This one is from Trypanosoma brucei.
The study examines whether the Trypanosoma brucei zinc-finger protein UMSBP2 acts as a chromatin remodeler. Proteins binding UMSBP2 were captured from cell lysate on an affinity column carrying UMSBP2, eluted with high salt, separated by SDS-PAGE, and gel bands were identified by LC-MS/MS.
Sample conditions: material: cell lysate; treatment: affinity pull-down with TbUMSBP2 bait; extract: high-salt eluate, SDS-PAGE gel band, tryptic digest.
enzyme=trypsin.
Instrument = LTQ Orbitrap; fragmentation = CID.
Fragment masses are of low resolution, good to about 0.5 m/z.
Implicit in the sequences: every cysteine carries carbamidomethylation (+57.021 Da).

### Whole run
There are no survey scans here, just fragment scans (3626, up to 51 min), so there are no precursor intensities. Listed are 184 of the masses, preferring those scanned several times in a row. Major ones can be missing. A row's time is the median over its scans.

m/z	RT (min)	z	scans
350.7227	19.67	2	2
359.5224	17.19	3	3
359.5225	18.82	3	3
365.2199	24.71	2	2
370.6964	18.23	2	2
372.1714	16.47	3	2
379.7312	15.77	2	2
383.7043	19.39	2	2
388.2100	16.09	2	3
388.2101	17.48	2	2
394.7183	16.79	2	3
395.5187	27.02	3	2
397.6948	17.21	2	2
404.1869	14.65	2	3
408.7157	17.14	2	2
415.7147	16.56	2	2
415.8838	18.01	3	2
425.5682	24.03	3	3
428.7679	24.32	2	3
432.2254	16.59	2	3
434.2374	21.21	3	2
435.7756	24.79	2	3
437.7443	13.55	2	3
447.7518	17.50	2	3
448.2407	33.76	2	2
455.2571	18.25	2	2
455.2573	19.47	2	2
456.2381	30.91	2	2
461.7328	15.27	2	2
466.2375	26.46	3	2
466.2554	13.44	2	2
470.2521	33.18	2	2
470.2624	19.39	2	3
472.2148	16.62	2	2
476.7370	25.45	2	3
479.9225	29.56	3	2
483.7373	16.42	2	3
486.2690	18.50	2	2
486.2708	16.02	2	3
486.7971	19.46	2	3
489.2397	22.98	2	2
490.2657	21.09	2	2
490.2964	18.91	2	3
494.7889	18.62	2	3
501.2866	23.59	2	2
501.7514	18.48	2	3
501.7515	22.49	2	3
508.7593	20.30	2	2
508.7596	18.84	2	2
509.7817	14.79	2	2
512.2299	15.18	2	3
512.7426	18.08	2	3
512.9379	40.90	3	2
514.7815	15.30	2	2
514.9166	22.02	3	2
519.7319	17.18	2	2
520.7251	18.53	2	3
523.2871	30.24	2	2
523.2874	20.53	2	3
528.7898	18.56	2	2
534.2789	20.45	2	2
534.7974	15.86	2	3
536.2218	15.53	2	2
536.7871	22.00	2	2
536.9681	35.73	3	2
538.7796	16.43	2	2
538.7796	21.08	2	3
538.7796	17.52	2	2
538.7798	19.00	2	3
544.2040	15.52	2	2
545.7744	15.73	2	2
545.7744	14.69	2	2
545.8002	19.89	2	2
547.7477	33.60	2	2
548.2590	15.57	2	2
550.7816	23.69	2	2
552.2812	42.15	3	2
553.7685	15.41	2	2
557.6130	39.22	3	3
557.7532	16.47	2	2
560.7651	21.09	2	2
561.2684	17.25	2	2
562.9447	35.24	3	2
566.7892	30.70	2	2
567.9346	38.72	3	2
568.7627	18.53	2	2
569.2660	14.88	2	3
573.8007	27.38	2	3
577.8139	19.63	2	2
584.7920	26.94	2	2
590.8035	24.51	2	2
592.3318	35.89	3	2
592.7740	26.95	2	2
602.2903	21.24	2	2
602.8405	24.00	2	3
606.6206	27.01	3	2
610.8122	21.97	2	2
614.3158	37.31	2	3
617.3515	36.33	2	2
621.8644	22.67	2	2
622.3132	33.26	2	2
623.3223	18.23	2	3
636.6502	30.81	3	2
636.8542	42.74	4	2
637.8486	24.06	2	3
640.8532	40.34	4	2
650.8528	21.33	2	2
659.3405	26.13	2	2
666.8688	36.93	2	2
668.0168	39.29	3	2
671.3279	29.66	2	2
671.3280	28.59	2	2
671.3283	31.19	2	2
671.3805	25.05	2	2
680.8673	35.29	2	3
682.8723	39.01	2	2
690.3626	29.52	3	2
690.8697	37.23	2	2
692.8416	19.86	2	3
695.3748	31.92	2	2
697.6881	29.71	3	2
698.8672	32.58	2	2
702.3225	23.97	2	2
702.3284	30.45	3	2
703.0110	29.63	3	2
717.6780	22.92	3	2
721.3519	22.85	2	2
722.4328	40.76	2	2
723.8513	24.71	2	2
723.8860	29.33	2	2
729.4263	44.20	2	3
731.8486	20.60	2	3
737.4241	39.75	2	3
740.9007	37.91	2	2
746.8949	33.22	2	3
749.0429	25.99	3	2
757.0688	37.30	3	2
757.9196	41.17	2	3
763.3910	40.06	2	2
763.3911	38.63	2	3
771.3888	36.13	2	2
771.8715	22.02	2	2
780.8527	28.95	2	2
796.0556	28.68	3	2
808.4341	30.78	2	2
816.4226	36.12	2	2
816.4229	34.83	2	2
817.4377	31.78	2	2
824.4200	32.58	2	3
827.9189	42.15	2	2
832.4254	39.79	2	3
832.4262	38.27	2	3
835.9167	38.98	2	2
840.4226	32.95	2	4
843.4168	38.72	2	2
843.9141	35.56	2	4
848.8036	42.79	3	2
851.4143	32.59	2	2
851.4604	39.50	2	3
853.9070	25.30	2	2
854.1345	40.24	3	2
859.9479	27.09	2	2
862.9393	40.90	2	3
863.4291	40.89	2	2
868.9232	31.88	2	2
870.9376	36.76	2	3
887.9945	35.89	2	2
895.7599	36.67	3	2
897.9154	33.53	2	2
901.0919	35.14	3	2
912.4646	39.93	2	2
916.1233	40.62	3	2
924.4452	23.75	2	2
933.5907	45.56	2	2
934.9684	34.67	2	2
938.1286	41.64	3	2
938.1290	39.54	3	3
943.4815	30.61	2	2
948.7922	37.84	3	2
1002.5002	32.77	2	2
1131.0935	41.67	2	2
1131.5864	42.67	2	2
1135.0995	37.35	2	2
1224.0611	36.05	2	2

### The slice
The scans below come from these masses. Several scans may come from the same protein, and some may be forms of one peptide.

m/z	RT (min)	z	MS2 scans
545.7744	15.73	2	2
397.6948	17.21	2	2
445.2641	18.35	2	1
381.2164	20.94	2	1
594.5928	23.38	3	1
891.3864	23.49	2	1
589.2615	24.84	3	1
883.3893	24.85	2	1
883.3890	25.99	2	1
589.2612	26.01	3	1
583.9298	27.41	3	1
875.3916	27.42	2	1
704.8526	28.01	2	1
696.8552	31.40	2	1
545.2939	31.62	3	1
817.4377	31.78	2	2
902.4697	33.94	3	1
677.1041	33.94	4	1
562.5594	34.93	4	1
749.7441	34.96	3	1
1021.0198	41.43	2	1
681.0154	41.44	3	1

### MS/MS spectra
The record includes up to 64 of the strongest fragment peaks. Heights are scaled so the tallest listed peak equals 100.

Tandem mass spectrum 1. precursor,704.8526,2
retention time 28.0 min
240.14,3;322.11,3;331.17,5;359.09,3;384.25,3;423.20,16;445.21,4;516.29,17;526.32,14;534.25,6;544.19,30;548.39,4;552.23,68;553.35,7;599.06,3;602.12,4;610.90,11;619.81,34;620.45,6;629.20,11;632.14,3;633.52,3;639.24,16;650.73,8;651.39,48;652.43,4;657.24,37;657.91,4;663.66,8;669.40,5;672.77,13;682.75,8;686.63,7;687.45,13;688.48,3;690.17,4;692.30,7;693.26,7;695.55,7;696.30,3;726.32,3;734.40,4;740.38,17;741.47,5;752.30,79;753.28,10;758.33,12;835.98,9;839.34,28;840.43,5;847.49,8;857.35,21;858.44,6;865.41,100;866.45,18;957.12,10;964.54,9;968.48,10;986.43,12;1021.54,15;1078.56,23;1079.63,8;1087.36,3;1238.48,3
Candidates, best first:
1. GLCGGVLTVETM[Oxidation]R - very high, 99%
What each peak is: 865.41 (y7), 752.30 (y6), 552.23 (y4), 651.39 (y5), 657.24 (b7), 619.81 (y11 2+), 544.19 (b6), 839.34 (b9-H2O), 1078.56 (y10), 857.35 (b9), 866.45 (y7 13C), 740.38 (b8-H2O), 639.24 (b7-H2O), 423.20 (y3), 1021.54 (y9), 986.43 (b10), 758.33 (b8), 610.90 (y11-H2O 2+), 753.28 (y6 13C), 968.48 (b10-H2O), 964.54 (y8), 1079.63 (y10 13C), 553.35 (y4 13C), 534.25 (y4-H2O), 858.44 (b9 13C), 331.17 (b3), 741.47 (b8-H2O 13C), 734.40 (y6-H2O), 445.21 (b5), 652.43 (y5 13C), 1238.48 (y11), 322.11 (y2), 1087.36 (b11)

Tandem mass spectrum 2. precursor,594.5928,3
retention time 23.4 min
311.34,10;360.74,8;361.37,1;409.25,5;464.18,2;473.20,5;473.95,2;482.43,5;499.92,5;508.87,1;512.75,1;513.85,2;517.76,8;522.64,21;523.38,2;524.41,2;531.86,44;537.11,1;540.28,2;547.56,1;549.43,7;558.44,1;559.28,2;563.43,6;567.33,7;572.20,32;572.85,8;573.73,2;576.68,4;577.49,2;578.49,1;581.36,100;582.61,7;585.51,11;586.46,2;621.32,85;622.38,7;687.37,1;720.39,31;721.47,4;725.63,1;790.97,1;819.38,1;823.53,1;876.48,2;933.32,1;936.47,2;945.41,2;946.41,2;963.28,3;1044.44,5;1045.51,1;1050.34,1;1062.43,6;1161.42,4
Candidates, best first:
1. EGM[Oxidation]HSGM[Oxidation]SGGVVPDSFR - very high, 99%
What each peak is: 581.36 (b12 2+), 621.32 (y5), 531.86 (b11 2+), 572.20 (b12-H2O 2+), 720.39 (y6), 522.64 (b11-H2O 2+), 311.34 (y5 2+), 360.74 (y6 2+), 622.38 (y5 13C), 1062.43 (b11), 1044.44 (b11-H2O), 473.20 (b10-H2O 2+), 482.43 (b10 2+), 409.25 (y3), 721.47 (y6 13C), 1161.42 (b12), 963.28 (b10), 524.41 (y4), 540.28 (b5-H2O), 876.48 (y8), 1045.51 (b11-H2O 13C)

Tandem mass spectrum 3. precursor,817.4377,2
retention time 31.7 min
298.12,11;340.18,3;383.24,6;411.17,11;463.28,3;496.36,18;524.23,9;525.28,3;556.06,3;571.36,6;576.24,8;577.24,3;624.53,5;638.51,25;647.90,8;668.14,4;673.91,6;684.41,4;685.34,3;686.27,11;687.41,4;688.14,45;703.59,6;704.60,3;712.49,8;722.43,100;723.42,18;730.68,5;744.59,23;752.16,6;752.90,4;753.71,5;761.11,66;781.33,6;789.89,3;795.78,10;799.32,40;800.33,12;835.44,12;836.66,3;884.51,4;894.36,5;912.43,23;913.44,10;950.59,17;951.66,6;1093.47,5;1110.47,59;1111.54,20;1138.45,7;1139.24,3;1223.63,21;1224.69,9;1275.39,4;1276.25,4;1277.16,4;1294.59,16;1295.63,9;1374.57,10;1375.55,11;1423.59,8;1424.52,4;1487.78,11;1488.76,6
Candidates, best first:
1. IPEAICDIPEHVIK - very high, 99%
What each peak is: 722.43 (y6), 761.11 (y13 2+), 1110.47 (y9), 688.14 (b12 2+), 799.32 (b7), 912.43 (b8), 744.59 (b13 2+), 1223.63 (y10), 1111.54 (y9 13C), 496.36 (y4), 723.42 (y6 13C), 950.59 (y8), 1294.59 (y11), 800.33 (b7 13C), 835.44 (y7), 1487.78 (b13), 411.17 (b4), 1374.57 (b12), 913.44 (b8 13C), 524.23 (b5), 1295.63 (y11 13C), 1224.69 (y10 13C), 1423.59 (y12), 647.90 (y11 2+), 712.49 (y12 2+), 1138.45 (b10), 1488.76 (b13 13C), 781.33 (b7-H2O), 951.66 (y8 13C), 383.24 (a4), 1093.47 (y9-NH3), 894.36 (b8-H2O), 1424.52 (y12 13C), 684.41 (b6), 525.28 (b5 13C), 340.18 (b3)

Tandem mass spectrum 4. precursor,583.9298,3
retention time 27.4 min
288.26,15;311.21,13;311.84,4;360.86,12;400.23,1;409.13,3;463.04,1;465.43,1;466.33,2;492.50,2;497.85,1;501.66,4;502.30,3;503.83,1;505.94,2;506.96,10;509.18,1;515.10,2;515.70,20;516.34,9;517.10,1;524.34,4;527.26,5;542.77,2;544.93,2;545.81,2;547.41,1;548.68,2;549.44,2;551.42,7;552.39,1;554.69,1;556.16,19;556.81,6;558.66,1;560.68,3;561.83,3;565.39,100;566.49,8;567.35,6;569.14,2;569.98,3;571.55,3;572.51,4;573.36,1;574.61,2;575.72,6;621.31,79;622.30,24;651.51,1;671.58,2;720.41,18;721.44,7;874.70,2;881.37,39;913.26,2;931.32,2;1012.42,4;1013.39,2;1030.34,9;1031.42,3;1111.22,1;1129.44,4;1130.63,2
Compared with scan 2, the neutral mass is about 31.99 Da lighter. Shared peaks include that scan's y5, y5 2+, y6 and y6 2+. Moved by the same mass, divided by the ion's charge: that scan's b10 to 931.32, b10 2+ to 466.33, b11 to 1030.34, b11 2+ to 515.70, b12 to 1129.44.
Candidates, best first:
1. EGMHSGMSGGVVPDSFR - high, 90%
What each peak is: 565.39 (b12 2+), 621.31 (y5), 622.30 (y5 13C), 515.70 (b11 2+), 556.16 (b12-H2O 2+), 720.41 (y6), 311.21 (y5 2+), 360.86 (y6 2+), 506.96 (b11-H2O 2+), 1030.34 (b11), 721.44 (y6 13C), 1012.42 (b11-H2O), 1129.44 (b12), 1031.42 (b11 13C), 913.26 (b10-H2O), 931.32 (b10), 466.33 (b10 2+), 1130.63 (b12 13C), 1013.39 (b11-H2O 13C)

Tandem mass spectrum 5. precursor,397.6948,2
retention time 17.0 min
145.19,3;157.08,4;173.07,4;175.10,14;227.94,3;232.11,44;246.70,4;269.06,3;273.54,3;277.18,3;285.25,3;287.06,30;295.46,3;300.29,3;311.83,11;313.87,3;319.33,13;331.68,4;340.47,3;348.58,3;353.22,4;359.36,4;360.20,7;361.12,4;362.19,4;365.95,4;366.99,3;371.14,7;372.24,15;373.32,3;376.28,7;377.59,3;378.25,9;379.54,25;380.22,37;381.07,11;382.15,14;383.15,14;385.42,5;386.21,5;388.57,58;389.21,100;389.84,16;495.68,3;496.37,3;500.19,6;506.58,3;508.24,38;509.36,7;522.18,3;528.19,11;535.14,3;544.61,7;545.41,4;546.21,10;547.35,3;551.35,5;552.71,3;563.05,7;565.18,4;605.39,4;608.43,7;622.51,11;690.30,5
Candidates, best first:
1. DGNLYGR - high, 90%
What each peak is: 388.57 (precursor-H2O 2+), 232.11 (y2), 508.24 (y4), 287.06 (b3), 175.10 (y1), 383.15 (b4-NH3), 382.15 (b4-H2O), 311.83 (y5 2+), 546.21 (b5-NH3), 509.36 (y4 13C), 157.08 (y1-H2O), 173.07 (b2), 269.06 (b3-H2O), 547.35 (b5-NH3 13C)

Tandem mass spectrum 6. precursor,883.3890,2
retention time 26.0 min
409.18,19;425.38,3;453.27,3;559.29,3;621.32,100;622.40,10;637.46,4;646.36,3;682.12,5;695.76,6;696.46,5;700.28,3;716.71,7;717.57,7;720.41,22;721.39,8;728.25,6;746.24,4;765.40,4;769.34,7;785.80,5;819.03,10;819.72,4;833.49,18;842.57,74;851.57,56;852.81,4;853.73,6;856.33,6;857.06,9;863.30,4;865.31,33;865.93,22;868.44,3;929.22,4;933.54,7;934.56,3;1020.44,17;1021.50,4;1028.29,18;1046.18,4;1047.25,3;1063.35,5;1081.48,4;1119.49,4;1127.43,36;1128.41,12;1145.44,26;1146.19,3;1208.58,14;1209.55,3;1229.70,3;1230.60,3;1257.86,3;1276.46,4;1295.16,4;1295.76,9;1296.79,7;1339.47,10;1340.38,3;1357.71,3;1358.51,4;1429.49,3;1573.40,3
Against scan 2, the neutral mass is about 15.99 Da lighter. Recurring here: that scan's y3, y5 and y6. Moved by the same mass: scan 2's b12 to 1145.44.
Candidates, best first:
1. EGM[Oxidation]HSGMSGGVVPDSFR - very high, 99%
What each peak is: 621.32 (y5), 1127.43 (b12-H2O), 1145.44 (b12), 720.41 (y6), 409.18 (y3), 1028.29 (b11-H2O), 833.49 (b8), 1020.44 (y10), 1208.58 (y12), 1128.41 (b12-H2O 13C), 819.03 (y16 2+), 1339.47 (b14-H2O), 622.40 (y5 13C), 1295.76 (y13), 721.39 (y6 13C), 933.54 (y9), 1296.79 (y13 13C), 728.25 (b7-H2O), 1021.50 (y10 13C), 746.24 (b7), 934.56 (y9 13C), 1340.38 (b14-H2O 13C), 1357.71 (b14), 1209.55 (y12 13C), 453.27 (b4-H2O)

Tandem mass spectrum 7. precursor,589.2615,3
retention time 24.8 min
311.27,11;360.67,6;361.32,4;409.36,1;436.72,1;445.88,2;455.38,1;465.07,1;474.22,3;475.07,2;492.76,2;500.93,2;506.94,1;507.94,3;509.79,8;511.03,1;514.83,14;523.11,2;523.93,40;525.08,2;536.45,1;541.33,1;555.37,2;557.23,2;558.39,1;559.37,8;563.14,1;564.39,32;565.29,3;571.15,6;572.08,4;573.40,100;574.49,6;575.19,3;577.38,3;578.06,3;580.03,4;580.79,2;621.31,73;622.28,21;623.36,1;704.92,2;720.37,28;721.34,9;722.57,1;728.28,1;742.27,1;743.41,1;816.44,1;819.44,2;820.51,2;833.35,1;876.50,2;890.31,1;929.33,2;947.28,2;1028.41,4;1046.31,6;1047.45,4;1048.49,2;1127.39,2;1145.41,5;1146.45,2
Same neutral mass as scan 6, at another charge. A modification may sit on another residue here, which would move the fragments between the two sites. The peaks in common include that scan's b12, y5 and y6.
Candidates, best first:
1. EGMHSGM[Oxidation]SGGVVPDSFR - low, 50%
2. EGM[Oxidation]HSGMSGGVVPDSFR - low, 45%
The fragments leave the site open.
What each peak is, assuming the first: 573.40 (b12 2+), 621.31 (y5), 523.93 (b11 2+), 564.39 (b12-H2O 2+), 720.37 (y6), 622.28 (y5 13C), 514.83 (b11-H2O 2+), 311.27 (y5 2+), 721.34 (y6 13C), 360.67 (y6 2+), 1046.31 (b11), 571.15 (a6), 1145.41 (b12), 1028.41 (b11-H2O), 1047.45 (b11 13C), 474.22 (b10 2+), 575.19 (y11-H2O 2+), 929.33 (b10-H2O), 876.50 (y8), 1146.45 (b12 13C)

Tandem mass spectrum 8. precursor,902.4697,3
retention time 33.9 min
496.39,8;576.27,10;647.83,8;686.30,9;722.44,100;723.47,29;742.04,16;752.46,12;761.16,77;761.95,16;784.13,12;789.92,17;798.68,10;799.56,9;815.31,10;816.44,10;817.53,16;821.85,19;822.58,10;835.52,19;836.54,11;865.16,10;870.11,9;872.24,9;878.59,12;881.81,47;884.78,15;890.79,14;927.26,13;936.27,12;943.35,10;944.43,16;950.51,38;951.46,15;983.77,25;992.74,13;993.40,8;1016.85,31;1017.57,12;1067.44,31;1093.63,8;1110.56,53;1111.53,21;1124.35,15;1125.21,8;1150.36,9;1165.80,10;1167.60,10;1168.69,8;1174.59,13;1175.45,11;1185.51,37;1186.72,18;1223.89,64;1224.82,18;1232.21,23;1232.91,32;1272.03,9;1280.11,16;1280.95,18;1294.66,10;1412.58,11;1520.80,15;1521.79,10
Against scan 3, this peptide measures about 1071.53 Da heavier. Recurring here: that scan's y4, y6, y7, y8, y9, y11, y11 2+ and y13 2+. Moved by the same mass, divided by the ion's charge: scan 3's b12 2+ to 1223.89 (b22 2+ here), b13 2+ to 1280.11 (b23 2+ here).
Candidates, best first:
1. IEDTNTGNVKIPEAICDIPEHVIK - very high, 99%
What each peak is: 722.44 (y6), 761.16 (y13 2+), 1223.89 (b22 2+), 1110.56 (y9), 881.81 (y15 2+), 950.51 (y8), 1185.51 (b11), 1067.44 (y19 2+), 1016.85 (y18 2+), 723.47 (y6 13C), 1232.21 (y22 2+), 1111.53 (y9 13C), 835.52 (y7), 817.53 (y14 2+ or y7-H2O), 944.43 (b9), 1280.11 (b23 2+), 742.04 (b14 2+), 1124.35 (y20 2+), 1520.80 (y13), 951.46 (y8 13C), 992.74 (b18 2+), 936.27 (b17 2+), 878.59 (b16 2+), 836.54 (y7 13C), 1167.60 (b11-H2O), 1521.79 (y13 13C), 798.68 (b15 2+), 1294.66 (y11), 1168.69 (b11-H2O 13C), 496.39 (y4), 647.83 (y11 2+), 1093.63 (y9-NH3)

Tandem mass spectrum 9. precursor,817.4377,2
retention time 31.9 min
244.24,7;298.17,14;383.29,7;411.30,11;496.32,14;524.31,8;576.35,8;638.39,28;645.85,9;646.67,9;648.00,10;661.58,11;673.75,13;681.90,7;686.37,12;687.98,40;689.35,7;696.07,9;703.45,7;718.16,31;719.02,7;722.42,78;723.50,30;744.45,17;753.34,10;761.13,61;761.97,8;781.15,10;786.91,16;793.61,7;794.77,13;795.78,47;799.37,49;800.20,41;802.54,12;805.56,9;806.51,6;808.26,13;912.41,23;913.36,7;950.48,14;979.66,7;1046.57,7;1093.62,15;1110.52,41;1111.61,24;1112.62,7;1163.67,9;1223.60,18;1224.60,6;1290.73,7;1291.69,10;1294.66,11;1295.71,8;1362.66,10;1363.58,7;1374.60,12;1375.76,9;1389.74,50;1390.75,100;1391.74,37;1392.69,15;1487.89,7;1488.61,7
The same precursor as scan 3 and at about the same time. Recurring here: that scan's y4, y6, y8, y9, y10, y11, y11 2+ and y13 2+.
Candidates, best first:
1. IPEAICDIPEHVIK - very high, 99%
What each peak is: 722.42 (y6), 761.13 (y13 2+), 799.37 (b7), 1110.52 (y9), 687.98 (b12 2+), 723.50 (y6 13C), 638.39 (b11 2+), 1111.61 (y9 13C), 912.41 (b8), 1223.60 (y10), 744.45 (b13 2+), 496.32 (y4), 950.48 (y8), 808.26 (precursor-H2O 2+), 1374.60 (b12), 411.30 (b4), 1294.66 (y11), 648.00 (y11 2+), 1375.76 (b12 13C), 1295.71 (y11 13C), 524.31 (b5), 1487.89 (b13), 383.29 (a4), 913.36 (b8 13C), 703.45 (y12-H2O 2+), 1224.60 (y10 13C)

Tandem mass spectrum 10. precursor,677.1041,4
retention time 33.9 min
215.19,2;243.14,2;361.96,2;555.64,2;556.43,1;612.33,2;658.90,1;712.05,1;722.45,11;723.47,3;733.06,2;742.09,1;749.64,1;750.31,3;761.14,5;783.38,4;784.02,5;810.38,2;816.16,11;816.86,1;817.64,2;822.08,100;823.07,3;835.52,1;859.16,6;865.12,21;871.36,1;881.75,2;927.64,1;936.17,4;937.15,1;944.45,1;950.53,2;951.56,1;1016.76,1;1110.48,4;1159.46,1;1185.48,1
Same neutral mass as scan 8, at another charge and at about the same time. Recurring here: scan 8's b17 2+, y6, y8, y9 and y13 2+.
Candidates, best first:
1. IEDTNTGNVKIPEAICDIPEHVIK - very high, 99%
What each peak is: 822.08 (y22 3+), 865.12 (y23 3+), 816.16 (b22 3+ or y22-H2O 3+), 722.45 (y6), 761.14 (y13 2+), 936.17 (b17 2+), 1110.48 (y9), 723.47 (y6 13C), 243.14 (b2), 612.33 (y10 2+), 215.19 (a2), 950.53 (y8), 951.56 (y8 13C)

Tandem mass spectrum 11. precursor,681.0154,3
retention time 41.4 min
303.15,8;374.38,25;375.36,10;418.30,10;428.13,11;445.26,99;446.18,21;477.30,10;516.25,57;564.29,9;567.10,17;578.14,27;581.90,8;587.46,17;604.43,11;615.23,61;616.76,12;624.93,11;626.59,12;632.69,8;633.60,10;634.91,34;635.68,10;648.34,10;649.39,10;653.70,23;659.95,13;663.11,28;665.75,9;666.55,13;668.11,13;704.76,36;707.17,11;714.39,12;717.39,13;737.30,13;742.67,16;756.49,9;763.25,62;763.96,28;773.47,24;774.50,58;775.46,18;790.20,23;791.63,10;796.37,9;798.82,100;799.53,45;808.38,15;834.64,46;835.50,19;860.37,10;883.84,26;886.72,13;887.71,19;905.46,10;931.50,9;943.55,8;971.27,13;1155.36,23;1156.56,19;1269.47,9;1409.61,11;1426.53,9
Candidates, best first:
1. GSADDGYAAYLAISAVAAVQK - very high, 99%
What each peak is: 798.82 (b17 2+ or y16 2+), 445.26 (y4), 763.25 (b16 2+), 615.23 (y6), 516.25 (y5), 834.64 (b18 2+), 704.76 (b15-H2O 2+), 634.91 (b13 2+), 578.14 (b12 2+), 883.84 (b19 2+), 374.38 (y3), 773.47 (y8), 1155.36 (b12), 808.38 (b9), 886.72 (y9), 971.27 (b10), 737.30 (b8), 428.13 (b5-H2O or y4-NH3), 477.30 (b10-H2O 2+), 1426.53 (b15), 756.49 (y8-NH3), 303.15 (a4)

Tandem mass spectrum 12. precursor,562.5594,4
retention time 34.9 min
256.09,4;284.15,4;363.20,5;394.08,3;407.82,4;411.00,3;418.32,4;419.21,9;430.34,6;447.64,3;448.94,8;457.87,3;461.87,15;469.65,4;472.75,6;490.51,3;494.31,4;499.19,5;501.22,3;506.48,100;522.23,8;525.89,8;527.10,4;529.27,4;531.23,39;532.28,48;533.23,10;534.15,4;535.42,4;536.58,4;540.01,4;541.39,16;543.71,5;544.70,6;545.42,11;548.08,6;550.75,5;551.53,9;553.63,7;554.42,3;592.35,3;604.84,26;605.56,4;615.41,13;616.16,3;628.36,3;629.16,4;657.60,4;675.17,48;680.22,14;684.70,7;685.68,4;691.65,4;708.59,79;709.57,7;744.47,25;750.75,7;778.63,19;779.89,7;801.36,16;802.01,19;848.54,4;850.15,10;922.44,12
Candidates, best first:
1. QPPLLPWGEGLHPYKPVYR - high, 95%
What each peak is: 708.59 (y12 2+), 532.28 (b5-NH3), 675.17 (y17 3+), 531.23 (b5-H2O), 801.36 (y13 2+), 461.87 (y7 2+), 680.22 (y11 2+), 615.41 (y10 2+), 922.44 (y7), 850.15 (y14 2+), 533.23 (b5-NH3 13C), 419.21 (b4-NH3 or y3-H2O), 628.36 (b6-H2O)

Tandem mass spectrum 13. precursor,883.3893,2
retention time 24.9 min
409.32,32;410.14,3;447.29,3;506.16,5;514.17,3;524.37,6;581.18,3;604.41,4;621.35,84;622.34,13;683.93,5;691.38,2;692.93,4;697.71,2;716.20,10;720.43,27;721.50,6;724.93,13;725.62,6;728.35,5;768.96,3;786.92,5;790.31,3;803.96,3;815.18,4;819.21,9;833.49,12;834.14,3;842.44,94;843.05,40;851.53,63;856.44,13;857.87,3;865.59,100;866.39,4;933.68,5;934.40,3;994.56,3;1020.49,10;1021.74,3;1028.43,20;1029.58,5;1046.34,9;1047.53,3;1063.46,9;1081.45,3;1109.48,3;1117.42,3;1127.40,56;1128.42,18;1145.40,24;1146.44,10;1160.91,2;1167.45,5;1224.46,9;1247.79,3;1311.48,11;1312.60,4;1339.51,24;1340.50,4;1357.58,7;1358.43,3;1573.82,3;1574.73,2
The same precursor as scan 6. A modification may sit on another residue here, which would move the fragments between the two sites. The peaks in common include scan 6's b8, b12, b14, y3, y5, y6 and y10.
Candidates, best first:
1. EGMHSGM[Oxidation]SGGVVPDSFR - very high, 99%
What each peak is: 621.35 (y5), 1127.40 (b12-H2O), 409.32 (y3), 720.43 (y6), 1339.51 (b14-H2O), 1145.40 (b12), 1028.43 (b11-H2O), 1128.42 (b12-H2O 13C), 622.34 (y5 13C), 724.93 (y14 2+), 833.49 (b8), 1311.48 (y13), 1020.49 (y10), 1146.44 (b12 13C), 1046.34 (b11), 819.21 (y7 or y16 2+), 1224.46 (y12 or b13-H2O), 1357.58 (b14), 721.50 (y6 13C), 1029.58 (b11-H2O 13C), 728.35 (b7-H2O), 506.16 (y4-H2O), 1167.45 (y11), 815.18 (b8-H2O), 1312.60 (y13 13C), 1340.50 (b14-H2O 13C), 581.18 (b6-H2O), 1117.42 (a12), 410.14 (y3 13C), 1358.43 (b14 13C), 790.31 (y15 2+), 1047.53 (b11 13C), 514.17 (a5)

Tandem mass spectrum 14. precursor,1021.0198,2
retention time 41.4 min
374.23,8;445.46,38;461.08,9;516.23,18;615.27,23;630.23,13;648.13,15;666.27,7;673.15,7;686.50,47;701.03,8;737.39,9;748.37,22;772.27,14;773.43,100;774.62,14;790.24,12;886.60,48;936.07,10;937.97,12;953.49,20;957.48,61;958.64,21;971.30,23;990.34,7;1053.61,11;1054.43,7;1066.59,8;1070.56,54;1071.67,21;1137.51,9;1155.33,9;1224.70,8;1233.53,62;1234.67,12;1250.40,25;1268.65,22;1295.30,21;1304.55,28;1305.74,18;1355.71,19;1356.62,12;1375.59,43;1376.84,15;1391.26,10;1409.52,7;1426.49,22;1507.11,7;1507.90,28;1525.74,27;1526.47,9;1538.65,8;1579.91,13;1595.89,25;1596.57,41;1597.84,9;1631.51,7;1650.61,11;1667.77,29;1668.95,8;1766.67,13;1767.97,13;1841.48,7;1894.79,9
The same neutral mass as scan 11, in a different charge state and at about the same time. Shared peaks include that scan's b12, b15, y3, y4, y5, y6, y8 and y9.
Candidates, best first:
1. GSADDGYAAYLAISAVAAVQK - very high, 99%
What each peak is: 773.43 (y8), 1233.53 (y12), 957.48 (y10), 1070.56 (y11), 886.60 (y9), 686.50 (y7), 1375.59 (y14), 1596.57 (b17), 445.46 (y4), 1667.77 (b18), 1304.55 (y13), 1525.74 (b16), 1250.40 (b13-H2O), 1595.89 (y16), 971.30 (b10), 615.27 (y6), 1426.49 (b15), 1268.65 (b13), 1071.67 (y11 13C), 958.64 (y10 13C), 1355.71 (b14), 1305.74 (y13 13C), 516.23 (y5), 648.13 (b7-H2O), 774.62 (y8 13C), 1766.67 (b19), 1356.62 (b14 13C), 790.24 (b9-H2O), 1234.67 (y12 13C), 1053.61 (y11-NH3), 1894.79 (b20), 737.39 (b8), 1155.33 (b12), 1137.51 (b12-H2O), 374.23 (y3), 1066.59 (b11-H2O), 1538.65 (y15), 1668.95 (b18 13C), 1054.43 (y11-NH3 13C), 666.27 (b7), 1409.52 (b15-NH3)

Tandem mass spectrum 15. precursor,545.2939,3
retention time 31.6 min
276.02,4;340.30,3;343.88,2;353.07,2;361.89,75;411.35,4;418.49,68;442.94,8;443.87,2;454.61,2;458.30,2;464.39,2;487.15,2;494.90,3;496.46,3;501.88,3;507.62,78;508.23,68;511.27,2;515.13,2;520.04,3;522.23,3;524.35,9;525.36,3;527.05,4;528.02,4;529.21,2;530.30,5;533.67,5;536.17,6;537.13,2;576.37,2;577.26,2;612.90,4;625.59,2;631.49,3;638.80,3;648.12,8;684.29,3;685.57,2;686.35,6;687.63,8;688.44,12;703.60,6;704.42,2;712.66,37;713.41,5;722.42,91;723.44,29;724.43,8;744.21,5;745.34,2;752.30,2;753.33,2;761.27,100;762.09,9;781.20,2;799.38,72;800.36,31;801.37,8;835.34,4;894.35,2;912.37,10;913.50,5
Same neutral mass as scan 3, in a different charge state and at about the same time. Recurring here: scan 3's b4, b5, b6, b7, b8, y6, y12 2+ and y13 2+.
Candidates, best first:
1. IPEAICDIPEHVIK - very high, 99%
What each peak is: 761.27 (y13 2+), 722.42 (y6), 507.62 (y13 3+), 361.89 (y6 2+), 799.38 (b7), 418.49 (y7 2+), 712.66 (y12 2+), 800.36 (b7 13C), 723.44 (y6 13C), 912.37 (b8), 524.35 (b5), 913.50 (b8 13C), 411.35 (b4), 525.36 (b5 13C), 684.29 (b6), 340.30 (b3)

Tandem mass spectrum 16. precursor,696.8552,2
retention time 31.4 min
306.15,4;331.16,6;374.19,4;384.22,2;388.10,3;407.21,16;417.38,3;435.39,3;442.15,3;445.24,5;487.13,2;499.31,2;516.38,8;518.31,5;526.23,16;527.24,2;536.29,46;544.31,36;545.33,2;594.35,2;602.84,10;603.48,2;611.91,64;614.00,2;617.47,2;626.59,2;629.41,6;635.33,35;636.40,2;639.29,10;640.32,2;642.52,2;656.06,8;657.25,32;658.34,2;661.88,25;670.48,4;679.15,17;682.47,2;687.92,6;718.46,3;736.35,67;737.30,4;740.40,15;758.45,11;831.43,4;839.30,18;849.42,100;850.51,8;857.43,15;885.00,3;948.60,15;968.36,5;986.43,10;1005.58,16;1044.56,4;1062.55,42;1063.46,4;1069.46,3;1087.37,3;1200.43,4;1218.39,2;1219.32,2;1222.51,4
Compared with scan 1, this peptide measures about 15.99 Da lighter. Recurring here: that scan's b3, b5, b6, b7, b8, b9 and b10. Moved by the same mass: that scan's y2 to 306.15, y3 to 407.21, y4 to 536.29, y5 to 635.33, y6 to 736.35.
Candidates, best first:
1. GLCGGVLTVETMR - very high, 99%
What each peak is: 849.42 (y7), 736.35 (y6), 611.91 (y11 2+), 536.29 (y4), 1062.55 (y10), 544.31 (b6), 635.33 (y5), 657.25 (b7), 839.30 (b9-H2O), 1005.58 (y9), 407.21 (y3), 526.23 (b6-H2O), 857.43 (b9), 740.40 (b8-H2O), 948.60 (y8), 758.45 (b8), 639.29 (b7-H2O), 602.84 (y11-H2O 2+), 986.43 (b10), 850.51 (y7 13C), 687.92 (precursor-H2O 2+), 629.41 (a7), 331.16 (b3), 518.31 (y4-H2O), 445.24 (b5), 831.43 (y7-H2O), 737.30 (y6 13C), 306.15 (y2), 1222.51 (y11), 1044.56 (y10-H2O), 1063.46 (y10 13C), 718.46 (y6-H2O), 388.10 (b4), 1069.46 (b11-H2O), 658.34 (b7 13C), 636.40 (y5 13C), 545.33 (b6 13C)

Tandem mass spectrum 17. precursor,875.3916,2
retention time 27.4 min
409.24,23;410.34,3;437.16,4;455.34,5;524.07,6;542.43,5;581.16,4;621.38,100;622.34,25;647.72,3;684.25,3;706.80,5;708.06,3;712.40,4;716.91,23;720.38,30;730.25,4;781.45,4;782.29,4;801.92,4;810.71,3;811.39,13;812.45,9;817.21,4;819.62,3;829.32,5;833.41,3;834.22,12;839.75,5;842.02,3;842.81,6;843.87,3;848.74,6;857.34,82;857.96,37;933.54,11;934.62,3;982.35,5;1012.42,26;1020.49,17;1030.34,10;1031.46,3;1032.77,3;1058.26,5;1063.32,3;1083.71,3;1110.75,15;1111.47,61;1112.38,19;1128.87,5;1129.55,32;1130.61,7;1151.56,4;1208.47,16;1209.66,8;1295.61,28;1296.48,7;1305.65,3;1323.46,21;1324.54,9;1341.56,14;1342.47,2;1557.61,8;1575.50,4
Same neutral mass as scan 4, at another charge and at about the same time. Recurring here: that scan's b11, b12, y5 and y6.
Candidates, best first:
1. EGMHSGMSGGVVPDSFR - very high, 99%
What each peak is: 621.38 (y5), 1111.47 (b12-H2O), 1129.55 (b12), 720.38 (y6), 1295.61 (y13), 1012.42 (b11-H2O), 622.34 (y5 13C), 409.24 (y3), 716.91 (y14 2+), 1323.46 (b14-H2O), 1112.38 (b12-H2O 13C), 1020.49 (y10), 1208.47 (y12 or b13-H2O), 1341.56 (b14), 933.54 (y9), 1030.34 (b11), 1324.54 (b14-H2O 13C), 1557.61 (b16-H2O), 1296.48 (y13 13C), 1130.61 (b12 13C), 1151.56 (y11), 437.16 (b4-H2O), 581.16 (b6-H2O), 730.25 (b7), 817.21 (b8), 712.40 (b7-H2O), 782.29 (y15 2+), 410.34 (y3 13C), 1031.46 (b11 13C), 934.62 (y9 13C), 1342.47 (b14 13C)

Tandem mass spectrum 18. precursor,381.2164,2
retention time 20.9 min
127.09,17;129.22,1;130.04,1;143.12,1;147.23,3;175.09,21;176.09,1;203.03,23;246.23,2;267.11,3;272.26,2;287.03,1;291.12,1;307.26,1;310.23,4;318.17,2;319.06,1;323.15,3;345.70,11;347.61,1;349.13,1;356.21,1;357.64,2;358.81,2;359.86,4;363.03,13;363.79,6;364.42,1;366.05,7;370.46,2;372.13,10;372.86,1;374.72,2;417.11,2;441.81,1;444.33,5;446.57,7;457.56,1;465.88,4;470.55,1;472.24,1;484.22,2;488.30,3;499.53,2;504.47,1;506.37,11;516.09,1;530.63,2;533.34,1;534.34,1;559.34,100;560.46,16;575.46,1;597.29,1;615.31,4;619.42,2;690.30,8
Candidates, best first:
1. AMDVVVK - very high, 99%
What each peak is: 559.34 (y5), 203.03 (b2), 175.09 (a2), 560.46 (y5 13C), 345.70 (y6 2+), 372.13 (precursor-H2O 2+), 690.30 (y6), 444.33 (y4), 615.31 (b6), 147.23 (y1), 488.30 (a5), 246.23 (y2), 318.17 (b3)

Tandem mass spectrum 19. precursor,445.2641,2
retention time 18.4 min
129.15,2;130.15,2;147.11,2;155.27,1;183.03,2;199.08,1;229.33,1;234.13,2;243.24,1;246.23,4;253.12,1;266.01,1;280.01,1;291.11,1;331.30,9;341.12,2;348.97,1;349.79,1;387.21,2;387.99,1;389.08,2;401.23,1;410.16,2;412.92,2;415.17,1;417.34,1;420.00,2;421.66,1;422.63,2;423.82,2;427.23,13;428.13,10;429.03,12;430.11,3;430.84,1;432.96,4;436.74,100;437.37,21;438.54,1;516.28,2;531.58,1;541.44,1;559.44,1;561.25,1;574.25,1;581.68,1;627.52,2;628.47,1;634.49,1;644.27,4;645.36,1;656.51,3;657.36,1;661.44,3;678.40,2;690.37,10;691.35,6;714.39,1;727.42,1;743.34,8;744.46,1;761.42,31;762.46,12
Compared with scan 18, the neutral mass is about 128.10 Da heavier. Recurring here: that scan's y1, y2 and y6. Shifted by that mass: scan 18's b2 to 331.30 (b3 here).
Candidates, best first:
1. KAMDVVVK - very high, 98%
What each peak is: 436.74 (precursor-H2O 2+), 761.42 (y7), 427.23 (y4-NH3), 762.46 (y7 13C), 429.03 (b4-NH3), 690.37 (y6), 331.30 (b3), 691.35 (y6 13C), 246.23 (y2), 644.27 (b6), 430.11 (b4-NH3 13C), 129.15 (y1-H2O), 147.11 (y1), 645.36 (b6 13C)

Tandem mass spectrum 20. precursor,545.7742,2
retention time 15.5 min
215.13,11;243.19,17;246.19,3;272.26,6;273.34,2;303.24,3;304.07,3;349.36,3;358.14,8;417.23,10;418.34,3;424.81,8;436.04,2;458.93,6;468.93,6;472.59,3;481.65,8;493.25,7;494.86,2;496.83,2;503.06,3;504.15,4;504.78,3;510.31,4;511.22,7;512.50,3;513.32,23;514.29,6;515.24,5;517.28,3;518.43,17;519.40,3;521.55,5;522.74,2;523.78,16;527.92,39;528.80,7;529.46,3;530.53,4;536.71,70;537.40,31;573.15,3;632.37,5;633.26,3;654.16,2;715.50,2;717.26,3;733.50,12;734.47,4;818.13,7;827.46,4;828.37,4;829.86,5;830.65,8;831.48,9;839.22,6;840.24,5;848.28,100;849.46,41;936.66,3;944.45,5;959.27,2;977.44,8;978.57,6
Candidates, best first:
1. IEDTNTGNVK - very high, 99%
What each peak is: 848.28 (y8), 536.71 (precursor-H2O 2+), 849.46 (y8 13C), 518.43 (y5), 243.19 (b2), 733.50 (y7), 215.13 (a2), 417.23 (y4), 831.48 (y8-NH3), 977.44 (y9), 358.14 (b3), 978.57 (y9 13C), 632.37 (y6), 944.45 (b9), 827.46 (b8-H2O), 734.47 (y7 13C), 519.40 (y5 13C), 418.34 (y4 13C), 246.19 (y2), 573.15 (b5)

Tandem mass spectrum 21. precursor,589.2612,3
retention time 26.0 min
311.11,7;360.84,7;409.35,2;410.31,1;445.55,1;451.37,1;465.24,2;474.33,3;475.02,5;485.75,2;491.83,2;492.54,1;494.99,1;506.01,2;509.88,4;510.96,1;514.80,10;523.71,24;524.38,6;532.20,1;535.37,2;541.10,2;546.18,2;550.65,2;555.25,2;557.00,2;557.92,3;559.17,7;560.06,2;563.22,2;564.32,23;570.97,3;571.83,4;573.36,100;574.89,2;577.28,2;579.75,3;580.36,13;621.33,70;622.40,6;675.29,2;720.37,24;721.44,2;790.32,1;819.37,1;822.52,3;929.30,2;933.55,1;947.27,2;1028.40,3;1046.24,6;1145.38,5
The same neutral mass as scan 6, at another charge and at about the same time. Shared peaks include scan 6's b12, y3, y5 and y6.
Candidates, best first:
1. EGM[Oxidation]HSGMSGGVVPDSFR - moderate, 65%
2. EGMHSGM[Oxidation]SGGVVPDSFR - very low, 30%
The fragments leave the site open.
What each peak is, assuming the first: 573.36 (b12 2+), 621.33 (y5), 720.37 (y6), 523.71 (b11 2+), 564.32 (b12-H2O 2+), 514.80 (b11-H2O 2+), 360.84 (y6 2+), 311.11 (y5 2+), 622.40 (y5 13C), 1046.24 (b11), 1145.38 (b12), 474.33 (b10 2+), 1028.40 (b11-H2O), 929.30 (b10-H2O), 721.44 (y6 13C), 465.24 (b10-H2O 2+), 409.35 (y3), 947.27 (b10)

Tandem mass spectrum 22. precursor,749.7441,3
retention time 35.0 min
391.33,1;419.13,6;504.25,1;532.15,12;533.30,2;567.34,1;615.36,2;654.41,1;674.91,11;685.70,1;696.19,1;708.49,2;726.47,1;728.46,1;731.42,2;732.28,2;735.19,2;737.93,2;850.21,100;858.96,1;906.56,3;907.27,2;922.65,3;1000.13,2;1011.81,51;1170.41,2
The same neutral mass as scan 12, at another charge and at about the same time. Shared peaks include scan 12's y7, y10 2+, y14 2+ and y17 3+.
Candidates, best first:
1. QPPLLPWGEGLHPYKPVYR - high, 90%
What each peak is: 850.21 (y14 2+), 1011.81 (y17 2+), 532.15 (b5-NH3), 674.91 (y17 3+), 922.65 (y7), 615.36 (y10 2+), 533.30 (b5-NH3 13C)

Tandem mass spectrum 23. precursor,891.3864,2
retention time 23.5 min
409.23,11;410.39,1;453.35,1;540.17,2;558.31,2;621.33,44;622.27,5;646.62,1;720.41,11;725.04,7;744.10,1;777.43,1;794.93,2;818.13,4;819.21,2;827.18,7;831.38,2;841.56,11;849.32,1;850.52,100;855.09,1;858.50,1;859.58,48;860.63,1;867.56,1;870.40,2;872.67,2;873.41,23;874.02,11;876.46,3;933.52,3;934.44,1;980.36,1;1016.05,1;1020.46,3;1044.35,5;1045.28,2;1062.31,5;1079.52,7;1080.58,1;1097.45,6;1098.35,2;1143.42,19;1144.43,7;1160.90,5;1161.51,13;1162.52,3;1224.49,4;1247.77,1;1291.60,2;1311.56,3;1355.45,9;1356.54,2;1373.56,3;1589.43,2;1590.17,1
The same neutral mass as scan 2, in a different charge state and at about the same time. Recurring here: that scan's b11, b12, y3, y5, y6 and y8.
Candidates, best first:
1. EGM[Oxidation]HSGM[Oxidation]SGGVVPDSFR - very high, 99%
What each peak is: 621.33 (y5), 1143.42 (b12-H2O), 1161.51 (b12), 720.41 (y6), 409.23 (y3), 1355.45 (b14-H2O), 827.18 (y16 2+), 1144.43 (b12-H2O 13C), 725.04 (y14 2+), 1044.35 (b11-H2O), 1062.31 (b11), 622.27 (y5 13C), 1224.49 (y12), 1162.52 (b12 13C), 1373.56 (b14), 933.52 (y9), 1311.56 (y13), 1020.46 (y10), 876.46 (y8), 558.31 (b5), 1045.28 (b11-H2O 13C), 1356.54 (b14-H2O 13C), 410.39 (y3 13C), 849.32 (b8), 934.44 (y9 13C)

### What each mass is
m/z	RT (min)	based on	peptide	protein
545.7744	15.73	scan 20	IEDTNTGNVK	Cytosolic nonspecific dipeptidase, putative (Q389B7)
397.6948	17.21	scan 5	DGNLYGR	Cytosolic nonspecific dipeptidase, putative (Q389B7)
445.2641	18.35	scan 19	KAMDVVVK	Cytosolic nonspecific dipeptidase, putative (Q389B7)
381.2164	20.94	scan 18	AMDVVVK	Cytosolic nonspecific dipeptidase, putative (Q389B7)
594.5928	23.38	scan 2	EGM[Oxidation]HSGM[Oxidation]SGGVVPDSFR	Cytosolic nonspecific dipeptidase, putative (Q389B7)
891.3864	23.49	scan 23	EGM[Oxidation]HSGM[Oxidation]SGGVVPDSFR	Cytosolic nonspecific dipeptidase, putative (Q389B7)
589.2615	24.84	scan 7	EGMHSGM[Oxidation]SGGVVPDSFR (site uncertain)	Cytosolic nonspecific dipeptidase, putative (Q389B7)
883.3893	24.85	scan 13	EGMHSGM[Oxidation]SGGVVPDSFR	Cytosolic nonspecific dipeptidase, putative (Q389B7)
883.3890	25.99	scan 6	EGM[Oxidation]HSGMSGGVVPDSFR	Cytosolic nonspecific dipeptidase, putative (Q389B7)
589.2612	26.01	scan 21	EGM[Oxidation]HSGMSGGVVPDSFR (site uncertain)	Cytosolic nonspecific dipeptidase, putative (Q389B7)
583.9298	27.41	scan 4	EGMHSGMSGGVVPDSFR	Cytosolic nonspecific dipeptidase, putative (Q389B7)
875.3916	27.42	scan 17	EGMHSGMSGGVVPDSFR	Cytosolic nonspecific dipeptidase, putative (Q389B7)
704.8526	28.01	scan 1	GLCGGVLTVETM[Oxidation]R	Cytosolic nonspecific dipeptidase, putative (Q389B7)
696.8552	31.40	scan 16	GLCGGVLTVETMR	Cytosolic nonspecific dipeptidase, putative (Q389B7)
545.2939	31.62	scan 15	IPEAICDIPEHVIK	Cytosolic nonspecific dipeptidase, putative (Q389B7)
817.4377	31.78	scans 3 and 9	IPEAICDIPEHVIK	Cytosolic nonspecific dipeptidase, putative (Q389B7)
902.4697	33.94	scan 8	IEDTNTGNVKIPEAICDIPEHVIK	Cytosolic nonspecific dipeptidase, putative (Q389B7)
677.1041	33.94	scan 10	IEDTNTGNVKIPEAICDIPEHVIK	Cytosolic nonspecific dipeptidase, putative (Q389B7)
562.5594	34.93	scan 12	QPPLLPWGEGLHPYKPVYR	Cytosolic nonspecific dipeptidase, putative (Q389B7)
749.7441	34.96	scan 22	QPPLLPWGEGLHPYKPVYR	Cytosolic nonspecific dipeptidase, putative (Q389B7)
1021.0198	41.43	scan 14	GSADDGYAAYLAISAVAAVQK	Cytosolic nonspecific dipeptidase, putative (Q389B7)
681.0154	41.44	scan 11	GSADDGYAAYLAISAVAAVQK	Cytosolic nonspecific dipeptidase, putative (Q389B7)

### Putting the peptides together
- Scans 1, 2, 3, 4, 5, 6, 7, 8, 9, 10, 11, 12, 13, 14, 15, 16, 17, 18, 19, 20, 21, 22 and 23: 10 peptides of Cytosolic nonspecific dipeptidase, putative (Tb10.389.1480, Q389B7). These scans cover residues 49-56, 103-149, 210-239 and 248-271 of its 475 residues.